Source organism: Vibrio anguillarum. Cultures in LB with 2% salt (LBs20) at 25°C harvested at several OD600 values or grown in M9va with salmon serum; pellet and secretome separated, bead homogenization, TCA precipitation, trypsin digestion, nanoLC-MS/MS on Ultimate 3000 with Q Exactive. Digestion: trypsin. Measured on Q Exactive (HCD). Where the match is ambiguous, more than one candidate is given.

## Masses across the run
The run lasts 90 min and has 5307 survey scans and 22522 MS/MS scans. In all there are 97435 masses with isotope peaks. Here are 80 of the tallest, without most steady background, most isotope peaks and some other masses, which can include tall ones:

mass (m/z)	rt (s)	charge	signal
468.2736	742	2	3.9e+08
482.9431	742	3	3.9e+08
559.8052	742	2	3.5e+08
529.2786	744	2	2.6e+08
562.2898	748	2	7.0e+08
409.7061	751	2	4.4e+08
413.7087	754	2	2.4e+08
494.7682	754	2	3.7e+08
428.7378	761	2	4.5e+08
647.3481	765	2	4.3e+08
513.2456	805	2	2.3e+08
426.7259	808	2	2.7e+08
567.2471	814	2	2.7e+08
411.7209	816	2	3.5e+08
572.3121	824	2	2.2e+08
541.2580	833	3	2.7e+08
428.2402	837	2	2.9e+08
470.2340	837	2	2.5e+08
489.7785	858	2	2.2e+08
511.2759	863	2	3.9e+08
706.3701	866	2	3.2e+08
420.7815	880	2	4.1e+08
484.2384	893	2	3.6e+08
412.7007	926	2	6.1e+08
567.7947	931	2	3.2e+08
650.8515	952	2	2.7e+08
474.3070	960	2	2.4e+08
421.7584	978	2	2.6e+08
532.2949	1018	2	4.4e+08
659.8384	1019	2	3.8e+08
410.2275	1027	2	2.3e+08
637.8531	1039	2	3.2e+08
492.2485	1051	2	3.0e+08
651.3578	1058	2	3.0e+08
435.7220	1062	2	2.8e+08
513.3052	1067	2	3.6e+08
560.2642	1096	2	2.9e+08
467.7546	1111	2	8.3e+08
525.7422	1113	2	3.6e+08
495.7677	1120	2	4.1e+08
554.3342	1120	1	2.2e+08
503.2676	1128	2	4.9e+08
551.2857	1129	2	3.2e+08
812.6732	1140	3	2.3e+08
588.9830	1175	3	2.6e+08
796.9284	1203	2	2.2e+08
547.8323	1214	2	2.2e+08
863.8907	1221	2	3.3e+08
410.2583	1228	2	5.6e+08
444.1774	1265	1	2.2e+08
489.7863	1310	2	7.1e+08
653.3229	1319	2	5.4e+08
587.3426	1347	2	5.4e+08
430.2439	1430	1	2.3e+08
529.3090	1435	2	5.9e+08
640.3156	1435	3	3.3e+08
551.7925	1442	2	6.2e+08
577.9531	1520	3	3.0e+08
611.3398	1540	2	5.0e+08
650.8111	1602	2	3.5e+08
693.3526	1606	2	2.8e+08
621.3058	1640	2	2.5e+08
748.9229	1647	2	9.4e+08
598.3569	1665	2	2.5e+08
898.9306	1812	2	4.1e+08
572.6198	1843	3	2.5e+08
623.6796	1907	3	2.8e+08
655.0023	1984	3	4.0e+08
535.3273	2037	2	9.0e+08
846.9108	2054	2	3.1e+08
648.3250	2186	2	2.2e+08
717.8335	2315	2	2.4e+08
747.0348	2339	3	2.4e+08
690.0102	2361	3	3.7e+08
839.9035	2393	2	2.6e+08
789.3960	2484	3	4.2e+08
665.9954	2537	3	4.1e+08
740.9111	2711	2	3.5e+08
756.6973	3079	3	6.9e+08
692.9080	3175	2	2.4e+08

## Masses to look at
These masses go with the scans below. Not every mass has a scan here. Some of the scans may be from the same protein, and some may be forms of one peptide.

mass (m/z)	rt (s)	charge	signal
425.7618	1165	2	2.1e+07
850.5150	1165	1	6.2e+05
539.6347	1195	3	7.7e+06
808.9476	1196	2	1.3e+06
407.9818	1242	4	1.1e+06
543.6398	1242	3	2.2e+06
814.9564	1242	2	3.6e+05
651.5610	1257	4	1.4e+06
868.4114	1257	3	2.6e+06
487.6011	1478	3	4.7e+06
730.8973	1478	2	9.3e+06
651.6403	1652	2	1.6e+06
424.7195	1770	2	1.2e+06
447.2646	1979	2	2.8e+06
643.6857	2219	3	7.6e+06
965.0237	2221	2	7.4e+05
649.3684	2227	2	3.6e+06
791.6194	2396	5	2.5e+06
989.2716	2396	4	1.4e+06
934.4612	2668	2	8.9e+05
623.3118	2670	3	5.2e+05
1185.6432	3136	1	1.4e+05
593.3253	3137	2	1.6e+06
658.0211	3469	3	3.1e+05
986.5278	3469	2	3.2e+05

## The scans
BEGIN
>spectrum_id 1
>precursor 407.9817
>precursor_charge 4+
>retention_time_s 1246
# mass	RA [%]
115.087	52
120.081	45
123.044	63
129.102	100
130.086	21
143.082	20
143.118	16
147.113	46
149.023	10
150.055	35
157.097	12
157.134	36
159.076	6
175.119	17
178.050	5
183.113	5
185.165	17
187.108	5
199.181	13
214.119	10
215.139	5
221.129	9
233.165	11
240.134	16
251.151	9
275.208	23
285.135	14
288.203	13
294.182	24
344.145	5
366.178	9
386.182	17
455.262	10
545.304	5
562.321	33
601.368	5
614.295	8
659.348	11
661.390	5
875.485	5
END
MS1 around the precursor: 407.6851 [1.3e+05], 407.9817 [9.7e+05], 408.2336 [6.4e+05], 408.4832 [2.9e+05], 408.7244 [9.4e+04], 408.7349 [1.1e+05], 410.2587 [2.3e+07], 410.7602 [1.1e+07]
Best candidate: AAITFHLDVVSAEKK
Assignment confidence: 90%
Matched peaks:
- a2, 115.09
- imm. F, 120.08
- y1-H2O, 129.10
- y1-NH3, 130.09
- b2, 143.08
- y1, 147.11
- y2, 275.21
- internal HLD, 366.18
- internal TFH, 386.18
- y5, 562.32
- y6, 661.39
- y8, 875.49

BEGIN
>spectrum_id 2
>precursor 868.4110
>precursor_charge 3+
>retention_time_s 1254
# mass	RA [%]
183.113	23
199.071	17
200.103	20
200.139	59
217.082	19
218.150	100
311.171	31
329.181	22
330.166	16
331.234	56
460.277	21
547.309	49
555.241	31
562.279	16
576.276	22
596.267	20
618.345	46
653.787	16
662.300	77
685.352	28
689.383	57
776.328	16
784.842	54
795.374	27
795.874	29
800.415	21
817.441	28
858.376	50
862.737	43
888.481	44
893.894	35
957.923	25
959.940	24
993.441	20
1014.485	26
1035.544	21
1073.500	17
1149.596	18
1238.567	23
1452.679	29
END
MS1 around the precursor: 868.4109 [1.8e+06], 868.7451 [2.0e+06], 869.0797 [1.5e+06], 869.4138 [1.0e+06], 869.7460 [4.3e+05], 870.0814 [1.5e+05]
Best candidate: KAEENISNQHGDMNFAQAASELAK
Assignment confidence: 98%
Matched peaks:
- b2-NH3, 183.11
- internal SE-H2O, 199.07
- internal AQ, 200.10
- b2, 200.14
- internal SE, 217.08
- y2, 218.15
- b3-H2O, 311.17
- b3, 329.18
- internal SEL, 330.17
- y3, 331.23
- y4, 460.28
- y5, 547.31
- b5-NH3, 555.24
- b10++, 576.28
- b11-NH3++, 596.27
- y6, 618.35
- b12-NH3++, 653.79
- b12++, 662.30
- b6, 685.35
- y7, 689.38
- b14-NH3++, 776.33
- b14++, 784.84
- y15++, 795.37
- y15++ 13C, 795.87
- y8-NH3, 800.42
- y8, 817.44
- b15++, 858.38
- p-NH3+++, 862.74
- y9, 888.48
- b16++, 893.89
- b17++, 957.92
- y18++, 959.94
- b18++, 993.44
- b9, 1014.49
- y10, 1035.54
- y20++, 1073.50
- y11, 1149.60
- y14, 1452.68

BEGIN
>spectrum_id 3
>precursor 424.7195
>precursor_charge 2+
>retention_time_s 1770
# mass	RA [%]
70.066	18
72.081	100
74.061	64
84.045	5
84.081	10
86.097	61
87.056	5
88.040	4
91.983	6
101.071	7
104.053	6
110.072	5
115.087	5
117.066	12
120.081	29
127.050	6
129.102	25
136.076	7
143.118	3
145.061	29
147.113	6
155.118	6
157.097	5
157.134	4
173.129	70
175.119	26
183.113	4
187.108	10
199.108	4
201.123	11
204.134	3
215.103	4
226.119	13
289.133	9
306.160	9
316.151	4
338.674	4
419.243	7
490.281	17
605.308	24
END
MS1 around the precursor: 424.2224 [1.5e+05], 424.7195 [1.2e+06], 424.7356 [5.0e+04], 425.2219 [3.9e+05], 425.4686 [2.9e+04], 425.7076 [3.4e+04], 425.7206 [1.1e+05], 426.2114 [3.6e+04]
Best candidate: (+43.01)-TVDALMR
Assignment confidence: 90%
Matched peaks:
- imm. V, 72.08
- imm. T, 74.06
- imm. L/I, 86.10
- imm. D, 88.04
- imm. M, 104.05
- a1, 117.07
- b1, 145.06
- y1, 175.12
- internal VD-CO, 187.11
- internal VD, 215.10
- b2-H2O, 226.12
- y2-NH3, 289.13
- y2, 306.16
- y3, 419.24
- y4, 490.28
- y5, 605.31

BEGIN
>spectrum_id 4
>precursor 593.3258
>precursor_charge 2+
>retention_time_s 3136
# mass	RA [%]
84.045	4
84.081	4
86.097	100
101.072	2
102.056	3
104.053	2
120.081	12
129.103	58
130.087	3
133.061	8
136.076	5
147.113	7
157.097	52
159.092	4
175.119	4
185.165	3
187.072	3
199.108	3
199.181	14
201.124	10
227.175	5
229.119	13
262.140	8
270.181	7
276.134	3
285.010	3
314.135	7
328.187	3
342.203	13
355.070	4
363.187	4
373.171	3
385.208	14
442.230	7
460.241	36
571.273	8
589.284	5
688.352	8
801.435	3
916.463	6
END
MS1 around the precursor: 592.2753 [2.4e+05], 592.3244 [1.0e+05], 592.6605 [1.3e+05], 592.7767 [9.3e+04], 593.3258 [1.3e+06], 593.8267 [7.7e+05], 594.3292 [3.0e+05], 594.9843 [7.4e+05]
Best candidate: (+43.01)-LIDIVEPTDK
Assignment confidence: 90%
Matched peaks:
- imm. E-H2O, 84.05
- imm. K-NH3, 84.08
- imm. L/I, 86.10
- imm. E, 102.06
- a1, 129.10
- y1-NH3, 130.09
- y1, 147.11
- b1, 157.10
- internal PT, 199.11
- internal ID-CO, 201.12
- internal ID, 229.12
- y2, 262.14
- b2, 270.18
- internal PTD, 314.14
- internal DIV, 328.19
- internal IDI, 342.20
- y3, 363.19
- b3, 385.21
- y4-H2O, 442.23
- y4, 460.24
- y5-H2O, 571.27
- y5, 589.28
- y6, 688.35
- y7, 801.44
- y8, 916.46

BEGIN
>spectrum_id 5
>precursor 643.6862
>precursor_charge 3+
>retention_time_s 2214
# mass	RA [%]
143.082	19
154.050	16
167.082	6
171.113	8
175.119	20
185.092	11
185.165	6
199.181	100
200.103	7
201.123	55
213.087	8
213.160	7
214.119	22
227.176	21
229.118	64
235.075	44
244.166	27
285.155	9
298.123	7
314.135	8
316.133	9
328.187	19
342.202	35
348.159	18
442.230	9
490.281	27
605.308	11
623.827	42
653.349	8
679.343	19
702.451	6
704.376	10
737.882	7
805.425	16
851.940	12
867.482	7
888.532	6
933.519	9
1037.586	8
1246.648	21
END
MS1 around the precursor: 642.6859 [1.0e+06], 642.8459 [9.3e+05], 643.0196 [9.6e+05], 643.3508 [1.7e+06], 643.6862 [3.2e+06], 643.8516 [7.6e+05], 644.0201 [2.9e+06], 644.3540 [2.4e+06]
Relative to scan 3, the neutral mass is about 1080.61 Da heavier. Recurring here: that scan's y1, y4 and y5.
Best candidate: LIDIVEPTDKTVDALMR
Assignment confidence: 99%
Matched peaks:
- y1, 175.12
- internal IV-CO, 185.17
- a2, 199.18
- internal TV, 201.12
- internal IV, 213.16
- b2, 227.18
- internal ID, 229.12
- internal PTD, 314.14
- internal DIV, 328.19
- b3, 342.20
- internal PTDK, 442.23
- y4, 490.28
- y5, 605.31
- y11++, 623.83
- y12-H2O++, 679.34
- y6, 704.38
- y13++, 737.88
- y7, 805.43
- y15++, 851.94
- y8, 933.52
- y11, 1246.65

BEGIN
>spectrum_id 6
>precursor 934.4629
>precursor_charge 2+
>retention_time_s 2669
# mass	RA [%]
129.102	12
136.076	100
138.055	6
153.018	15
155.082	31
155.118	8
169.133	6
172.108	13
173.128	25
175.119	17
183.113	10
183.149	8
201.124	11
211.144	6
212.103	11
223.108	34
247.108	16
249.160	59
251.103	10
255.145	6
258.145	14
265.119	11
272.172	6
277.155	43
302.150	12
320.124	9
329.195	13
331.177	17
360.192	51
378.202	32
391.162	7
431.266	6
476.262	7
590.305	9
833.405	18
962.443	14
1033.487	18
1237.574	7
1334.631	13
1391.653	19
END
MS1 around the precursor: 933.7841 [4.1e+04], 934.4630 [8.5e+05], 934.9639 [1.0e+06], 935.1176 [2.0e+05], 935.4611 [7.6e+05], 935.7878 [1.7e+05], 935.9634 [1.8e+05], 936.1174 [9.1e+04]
Best candidate: LYTVGPGFAEGWNFGPR
Assignment confidence: 99%
Matched peaks:
- imm. Y, 136.08
- internal GP, 155.08
- internal TV-CO, 173.13
- y1, 175.12
- internal TV-H2O, 183.11
- internal TV, 201.12
- internal GPG, 212.10
- internal YT-H2O, 247.11
- a2, 249.16
- y2-NH3, 255.15
- internal TVG, 258.15
- internal YT, 265.12
- y2, 272.17
- b2, 277.16
- internal PGF, 302.15
- y3, 329.20
- b3-H2O, 360.19
- b3, 378.20
- y4, 476.26
- y5, 590.31
- y7, 833.41
- y8, 962.44
- y9, 1033.49
- y11, 1237.57
- y12, 1334.63
- y13, 1391.65

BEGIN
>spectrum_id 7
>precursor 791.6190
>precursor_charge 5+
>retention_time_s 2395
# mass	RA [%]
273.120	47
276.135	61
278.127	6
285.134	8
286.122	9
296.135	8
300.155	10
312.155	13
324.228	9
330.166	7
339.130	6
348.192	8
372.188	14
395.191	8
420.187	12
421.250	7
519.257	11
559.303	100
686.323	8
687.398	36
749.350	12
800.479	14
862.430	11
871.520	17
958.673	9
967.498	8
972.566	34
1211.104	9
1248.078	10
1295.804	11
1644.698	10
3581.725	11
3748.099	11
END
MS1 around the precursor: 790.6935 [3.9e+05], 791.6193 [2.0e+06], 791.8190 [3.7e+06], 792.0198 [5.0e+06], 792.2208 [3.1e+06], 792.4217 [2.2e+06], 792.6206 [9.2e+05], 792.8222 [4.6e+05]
Best candidate: IFSGQVETFQVTGSEGELGIFHGHTPLLTAIKPGMVR
Assignment confidence: 90%
Matched peaks:
- internal SGQ, 273.12
- internal FQ, 276.14
- internal GHT-H2O, 278.13
- internal FH, 285.13
- internal PGM, 286.12
- internal GHT, 296.14
- internal GEL, 300.16
- internal VET-H2O, 312.16
- internal PLL, 324.23
- internal VET, 330.17
- b3, 348.19
- internal SGQV, 372.19
- internal FSGQ, 420.19
- y5, 559.30
- y6, 687.40
- y7, 800.48
- b8, 862.43
- y8, 871.52
- y9, 972.57

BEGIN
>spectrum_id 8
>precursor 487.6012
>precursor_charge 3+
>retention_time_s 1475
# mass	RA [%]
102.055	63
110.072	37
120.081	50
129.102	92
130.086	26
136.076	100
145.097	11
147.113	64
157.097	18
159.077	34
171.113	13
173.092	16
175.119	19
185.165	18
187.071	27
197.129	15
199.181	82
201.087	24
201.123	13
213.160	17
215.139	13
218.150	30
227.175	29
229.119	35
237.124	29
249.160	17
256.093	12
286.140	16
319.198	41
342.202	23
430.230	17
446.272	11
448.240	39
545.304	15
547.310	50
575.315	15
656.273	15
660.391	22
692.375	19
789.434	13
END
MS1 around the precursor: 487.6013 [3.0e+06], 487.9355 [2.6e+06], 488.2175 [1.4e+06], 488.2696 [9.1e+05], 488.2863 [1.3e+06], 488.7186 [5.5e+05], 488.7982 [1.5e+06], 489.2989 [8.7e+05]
Best candidate: LIDASTAEIVETAK
Assignment confidence: 99%
Matched peaks:
- imm. E, 102.06
- y1-H2O, 129.10
- y1-NH3, 130.09
- y1, 147.11
- a2, 199.18
- y2-NH3, 201.12
- y2, 218.15
- b2, 227.18
- y3, 319.20
- b3, 342.20
- y4-H2O, 430.23
- y4, 448.24
- y5, 547.31
- y6, 660.39
- y7, 789.43

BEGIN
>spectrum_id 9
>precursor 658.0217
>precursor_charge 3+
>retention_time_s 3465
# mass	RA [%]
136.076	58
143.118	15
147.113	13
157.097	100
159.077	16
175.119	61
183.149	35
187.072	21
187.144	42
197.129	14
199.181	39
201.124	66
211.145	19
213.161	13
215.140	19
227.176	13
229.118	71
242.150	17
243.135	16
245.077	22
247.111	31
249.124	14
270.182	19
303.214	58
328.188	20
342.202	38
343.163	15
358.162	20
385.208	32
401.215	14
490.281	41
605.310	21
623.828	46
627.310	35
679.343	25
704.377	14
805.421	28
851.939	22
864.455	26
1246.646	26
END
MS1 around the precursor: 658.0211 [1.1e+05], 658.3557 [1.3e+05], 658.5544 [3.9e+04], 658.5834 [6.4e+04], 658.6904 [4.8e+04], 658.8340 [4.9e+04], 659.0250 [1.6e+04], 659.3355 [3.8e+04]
Relative to scan 5, this peptide measures about 43.01 Da heavier. Recurring here: scan 5's y1, y4, y5, y6, y7, y11, y11++ and y15++. Moved by the same mass: scan 5's b2 to 270.18, b3 to 385.21.
Best candidate: (+43.01)-LIDIVEPTDKTVDALMR
Assignment confidence: 85%
Matched peaks:
- b1, 157.10
- y1, 175.12
- b2, 270.18
- internal DIV, 328.19
- internal IDI, 342.20
- b3, 385.21
- y4, 490.28
- y5, 605.31
- y11++, 623.83
- y12-H2O++, 679.34
- y6, 704.38
- y7, 805.42
- y15++, 851.94
- y11, 1246.65

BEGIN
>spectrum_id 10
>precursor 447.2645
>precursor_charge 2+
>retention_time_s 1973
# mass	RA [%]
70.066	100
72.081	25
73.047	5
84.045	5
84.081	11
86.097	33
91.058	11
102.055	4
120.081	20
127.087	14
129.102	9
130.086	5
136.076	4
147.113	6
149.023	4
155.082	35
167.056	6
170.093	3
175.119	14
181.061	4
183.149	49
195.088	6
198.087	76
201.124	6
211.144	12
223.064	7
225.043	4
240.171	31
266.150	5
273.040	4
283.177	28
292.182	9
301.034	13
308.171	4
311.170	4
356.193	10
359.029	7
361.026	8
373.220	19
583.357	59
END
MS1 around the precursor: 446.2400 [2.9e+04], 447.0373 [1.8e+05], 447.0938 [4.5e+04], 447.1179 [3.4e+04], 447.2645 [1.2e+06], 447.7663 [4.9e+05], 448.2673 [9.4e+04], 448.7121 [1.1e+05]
Best candidate: (+43.01)-GPIPLPTR
Assignment confidence: 75%
Matched peaks:
- imm. P, 70.07
- imm. L/I, 86.10
- a2, 170.09
- y1, 175.12
- internal PI-CO, 183.15
- b2, 198.09
- internal PI, 211.14
- a3, 283.18
- y5++, 292.18
- b3, 311.17
- y3-NH3, 356.19
- y3, 373.22
- y5, 583.36

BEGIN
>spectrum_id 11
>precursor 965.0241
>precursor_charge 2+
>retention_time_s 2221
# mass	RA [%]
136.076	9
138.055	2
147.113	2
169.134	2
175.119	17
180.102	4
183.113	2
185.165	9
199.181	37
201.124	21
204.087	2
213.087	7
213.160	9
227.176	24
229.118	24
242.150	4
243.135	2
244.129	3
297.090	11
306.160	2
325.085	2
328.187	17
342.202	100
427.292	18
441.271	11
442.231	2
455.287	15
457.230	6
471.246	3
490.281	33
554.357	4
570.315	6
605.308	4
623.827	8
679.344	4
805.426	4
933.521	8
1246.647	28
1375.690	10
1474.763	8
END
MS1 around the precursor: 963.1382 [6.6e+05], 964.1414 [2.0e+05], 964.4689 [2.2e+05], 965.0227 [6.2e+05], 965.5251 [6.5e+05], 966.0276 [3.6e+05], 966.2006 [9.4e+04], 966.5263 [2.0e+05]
Same neutral mass as scan 5, in a different charge state and at about the same time. Recurring here: scan 5's b3, y1, y4, y5, y7, y8, y11 and y11++.
Best candidate: LIDIVEPTDKTVDALMR
Assignment confidence: 99%
Matched peaks:
- y1, 175.12
- internal TV-H2O, 183.11
- internal IV-CO, 185.17
- a2, 199.18
- internal TV, 201.12
- internal IV, 213.16
- b2, 227.18
- internal ID, 229.12
- internal DK, 244.13
- y2, 306.16
- internal DIV, 328.19
- b3, 342.20
- a4, 427.29
- internal IDIV, 441.27
- internal PTDK, 442.23
- b4, 455.29
- internal DIVE, 457.23
- y4, 490.28
- b5, 554.36
- y5, 605.31
- y11++, 623.83
- y12-H2O++, 679.34
- y7, 805.43
- y8, 933.52
- y11, 1246.65
- y12, 1375.69
- y13, 1474.76

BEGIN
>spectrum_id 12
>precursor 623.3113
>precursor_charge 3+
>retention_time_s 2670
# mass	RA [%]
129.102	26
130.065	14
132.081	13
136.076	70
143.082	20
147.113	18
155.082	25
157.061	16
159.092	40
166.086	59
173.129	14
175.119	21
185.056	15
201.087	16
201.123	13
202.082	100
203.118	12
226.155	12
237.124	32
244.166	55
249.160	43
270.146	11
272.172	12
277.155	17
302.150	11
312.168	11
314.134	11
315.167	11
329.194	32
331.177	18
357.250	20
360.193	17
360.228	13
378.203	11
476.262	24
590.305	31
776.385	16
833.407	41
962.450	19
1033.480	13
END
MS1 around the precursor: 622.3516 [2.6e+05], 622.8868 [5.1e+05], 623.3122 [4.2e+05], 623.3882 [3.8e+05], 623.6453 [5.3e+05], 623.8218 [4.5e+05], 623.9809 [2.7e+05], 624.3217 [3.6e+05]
The same neutral mass as scan 6, in a different charge state and at about the same time. Shared peaks include that scan's y1, y2, y3, y4, y5, y7, y8 and y9.
Best candidate: LYTVGPGFAEGWNFGPR
Assignment confidence: 99%
Matched peaks:
- imm. Y, 136.08
- internal GP, 155.08
- imm. W, 159.09
- internal TV-CO, 173.13
- y1, 175.12
- internal AE, 201.09
- internal TV, 201.12
- a2, 249.16
- y2, 272.17
- b2, 277.16
- internal PGF, 302.15
- y3-NH3, 312.17
- y3, 329.19
- b3-H2O, 360.19
- b3, 378.20
- y4, 476.26
- y5, 590.31
- y6, 776.39
- y7, 833.41
- y8, 962.45
- y9, 1033.48

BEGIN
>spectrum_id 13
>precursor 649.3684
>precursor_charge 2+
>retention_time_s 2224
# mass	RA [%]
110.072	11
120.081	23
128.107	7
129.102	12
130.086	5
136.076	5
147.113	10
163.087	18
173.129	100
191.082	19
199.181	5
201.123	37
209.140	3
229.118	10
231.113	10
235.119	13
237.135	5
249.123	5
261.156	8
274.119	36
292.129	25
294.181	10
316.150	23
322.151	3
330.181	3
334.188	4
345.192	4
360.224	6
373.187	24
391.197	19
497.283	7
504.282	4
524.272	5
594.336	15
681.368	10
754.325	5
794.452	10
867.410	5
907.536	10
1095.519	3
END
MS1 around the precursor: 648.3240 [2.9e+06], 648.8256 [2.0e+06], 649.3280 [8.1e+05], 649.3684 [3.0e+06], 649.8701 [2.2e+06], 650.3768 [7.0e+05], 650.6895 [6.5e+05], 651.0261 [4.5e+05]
Best candidate: (+43.01)-FTVLISPHVNK
Assignment confidence: 85%
Matched peaks:
- imm. H, 110.07
- imm. F, 120.08
- y1-H2O, 129.10
- y1-NH3, 130.09
- y1, 147.11
- a1, 163.09
- internal TV-CO, 173.13
- b1, 191.08
- internal TV, 201.12
- internal HV-CO, 209.14
- internal PH, 235.12
- internal HV, 237.14
- y2, 261.16
- b2-H2O, 274.12
- b2, 292.13
- internal SPH, 322.15
- internal PHV, 334.19
- y3, 360.22
- b3-H2O, 373.19
- b3, 391.20
- y4, 497.28
- b4, 504.28
- y5, 594.34
- y6, 681.37
- y7, 794.45
- y8, 907.54

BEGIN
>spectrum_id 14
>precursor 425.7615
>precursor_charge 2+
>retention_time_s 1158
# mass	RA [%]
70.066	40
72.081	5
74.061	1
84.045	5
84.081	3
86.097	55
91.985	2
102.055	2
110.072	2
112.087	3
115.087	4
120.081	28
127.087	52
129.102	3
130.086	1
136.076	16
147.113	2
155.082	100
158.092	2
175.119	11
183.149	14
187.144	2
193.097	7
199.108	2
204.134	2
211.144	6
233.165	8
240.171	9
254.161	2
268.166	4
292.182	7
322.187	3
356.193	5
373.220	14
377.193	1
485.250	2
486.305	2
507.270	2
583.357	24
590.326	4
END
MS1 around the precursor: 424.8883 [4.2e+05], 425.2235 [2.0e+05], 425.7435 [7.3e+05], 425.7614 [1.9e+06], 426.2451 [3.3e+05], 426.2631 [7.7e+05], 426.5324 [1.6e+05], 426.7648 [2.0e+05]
Best candidate: GPIPLPTR
Assignment confidence: 99%
Matched peaks:
- imm. P, 70.07
- imm. T, 74.06
- imm. L/I, 86.10
- imm. R-NH3, 112.09
- a2, 127.09
- b2, 155.08
- y1-NH3, 158.09
- y1, 175.12
- internal PI-CO, 183.15
- internal PT, 199.11
- internal PI, 211.14
- a3, 240.17
- b3, 268.17
- y5++, 292.18
- y3-NH3, 356.19
- y3, 373.22
- y4, 486.31
- y5, 583.36

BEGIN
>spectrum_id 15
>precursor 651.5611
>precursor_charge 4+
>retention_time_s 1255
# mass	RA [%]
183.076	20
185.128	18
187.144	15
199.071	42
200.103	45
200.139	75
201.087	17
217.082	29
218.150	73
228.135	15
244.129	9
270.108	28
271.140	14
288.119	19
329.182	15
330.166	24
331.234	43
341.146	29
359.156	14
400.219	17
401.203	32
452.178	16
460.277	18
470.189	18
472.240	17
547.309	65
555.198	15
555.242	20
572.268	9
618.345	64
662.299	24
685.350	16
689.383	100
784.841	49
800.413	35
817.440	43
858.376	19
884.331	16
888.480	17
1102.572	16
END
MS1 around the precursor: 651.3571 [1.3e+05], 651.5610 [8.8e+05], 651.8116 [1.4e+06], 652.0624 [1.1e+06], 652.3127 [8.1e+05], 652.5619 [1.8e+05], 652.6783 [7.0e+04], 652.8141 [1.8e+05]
Same neutral mass as scan 2, at another charge and at about the same time. Recurring here: scan 2's y2, y3, y4, y5, y6, y7, y8 and y9.
Best candidate: KAEENISNQHGDMNFAQAASELAK
Assignment confidence: 99%
Matched peaks:
- internal AE-H2O, 183.08
- internal LA, 185.13
- internal SE-H2O, 199.07
- internal AQ, 200.10
- b2, 200.14
- internal AE, 201.09
- internal SE, 217.08
- y2, 218.15
- internal NI, 228.14
- internal ASE-H2O, 270.11
- internal AQA, 271.14
- internal ASE, 288.12
- b3, 329.18
- internal SEL, 330.17
- y3, 331.23
- internal AASE, 359.16
- y8-H2O++, 400.22
- internal ASEL, 401.20
- y4, 460.28
- y5, 547.31
- b5-NH3, 555.24
- b5, 572.27
- y6, 618.35
- b12++, 662.30
- b6, 685.35
- y7, 689.38
- b14++, 784.84
- y8-NH3, 800.41
- y8, 817.44
- b15++, 858.38
- y9, 888.48

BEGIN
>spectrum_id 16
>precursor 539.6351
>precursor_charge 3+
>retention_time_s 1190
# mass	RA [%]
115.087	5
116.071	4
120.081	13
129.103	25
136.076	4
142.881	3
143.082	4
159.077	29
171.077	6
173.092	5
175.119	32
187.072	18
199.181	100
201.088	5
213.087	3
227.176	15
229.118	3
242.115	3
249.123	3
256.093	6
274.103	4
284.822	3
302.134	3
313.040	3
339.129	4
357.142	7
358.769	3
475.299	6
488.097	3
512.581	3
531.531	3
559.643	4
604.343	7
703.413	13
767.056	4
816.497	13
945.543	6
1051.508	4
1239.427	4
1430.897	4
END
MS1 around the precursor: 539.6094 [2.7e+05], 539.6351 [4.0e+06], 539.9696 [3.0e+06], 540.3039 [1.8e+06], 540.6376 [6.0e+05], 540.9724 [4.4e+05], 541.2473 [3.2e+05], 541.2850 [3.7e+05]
Compared with scan 8, the neutral mass is about 156.10 Da heavier. The peaks in common include that scan's b2. Moved by the same mass: that scan's y3 to 475.30 (y4 here), y4 to 604.34 (y5 here), y5 to 703.41 (y6 here), y6 to 816.50 (y7 here), y7 to 945.54 (y8 here).
Best candidate: LIDASTAEIVETAKR
Assignment confidence: 99%
Matched peaks:
- internal AS, 159.08
- internal TA, 173.09
- y1, 175.12
- internal DA, 187.07
- a2, 199.18
- internal AE, 201.09
- b2, 227.18
- internal ID, 229.12
- internal DAS-H2O, 256.09
- internal DAS, 274.10
- internal TAE, 302.13
- y4, 475.30
- y5, 604.34
- y6, 703.41
- y7, 816.50
- y8, 945.54

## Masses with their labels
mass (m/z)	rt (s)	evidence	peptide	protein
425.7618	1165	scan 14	GPIPLPTR	rpsJ
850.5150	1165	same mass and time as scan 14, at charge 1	GPIPLPTR	rpsJ
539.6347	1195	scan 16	LIDASTAEIVETAKR	rpsJ
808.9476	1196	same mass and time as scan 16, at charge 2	LIDASTAEIVETAKR	rpsJ
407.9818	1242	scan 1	AAITFHLDVVSAEKK	atpC
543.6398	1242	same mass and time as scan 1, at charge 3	AAITFHLDVVSAEKK	atpC
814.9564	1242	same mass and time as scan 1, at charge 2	AAITFHLDVVSAEKK	atpC
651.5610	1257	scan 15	KAEENISNQHGDMNFAQAASELAK	atpC
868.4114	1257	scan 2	KAEENISNQHGDMNFAQAASELAK	atpC
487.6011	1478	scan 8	LIDASTAEIVETAK	rpsJ
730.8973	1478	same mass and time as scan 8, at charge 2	LIDASTAEIVETAK	rpsJ
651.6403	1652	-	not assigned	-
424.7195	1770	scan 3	(+43.01)-TVDALMR	rpsJ
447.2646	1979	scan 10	(+43.01)-GPIPLPTR (uncertain)	rpsJ, if the peptide is right
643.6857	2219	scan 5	LIDIVEPTDKTVDALMR	rpsJ
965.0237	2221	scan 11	LIDIVEPTDKTVDALMR	rpsJ
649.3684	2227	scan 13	(+43.01)-FTVLISPHVNK	rpsJ
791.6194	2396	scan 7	IFSGQVETFQVTGSEGELGIFHGHTPLLTAIKPGMVR	atpC
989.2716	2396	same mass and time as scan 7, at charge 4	IFSGQVETFQVTGSEGELGIFHGHTPLLTAIKPGMVR	atpC
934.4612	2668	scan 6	LYTVGPGFAEGWNFGPR	a variant or close relative of rfbG
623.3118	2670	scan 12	LYTVGPGFAEGWNFGPR	a variant or close relative of rfbG
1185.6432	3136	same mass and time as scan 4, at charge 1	(+43.01)-LIDIVEPTDK	rpsJ
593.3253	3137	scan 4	(+43.01)-LIDIVEPTDK	rpsJ
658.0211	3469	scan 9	(+43.01)-LIDIVEPTDKTVDALMR	rpsJ
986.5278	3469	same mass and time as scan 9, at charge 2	(+43.01)-LIDIVEPTDKTVDALMR	rpsJ

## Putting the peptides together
- Scans 1, 2, 7 and 15: 3 peptides of ATP synthase epsilon chain (atpC, A0A191W7E7). These scans cover residues 2-53 and 102-125 of its 140 residues.
- Scans 3, 4, 5, 8, 9, 11, 13, 14 and 16: 7 peptides of Small ribosomal subunit protein uS10 (rpsJ, A0A191W6M4). These scans cover residues 17-31, 38-45, 49-59 and 73-89 of its 103 residues. Scan 10 may belong here too.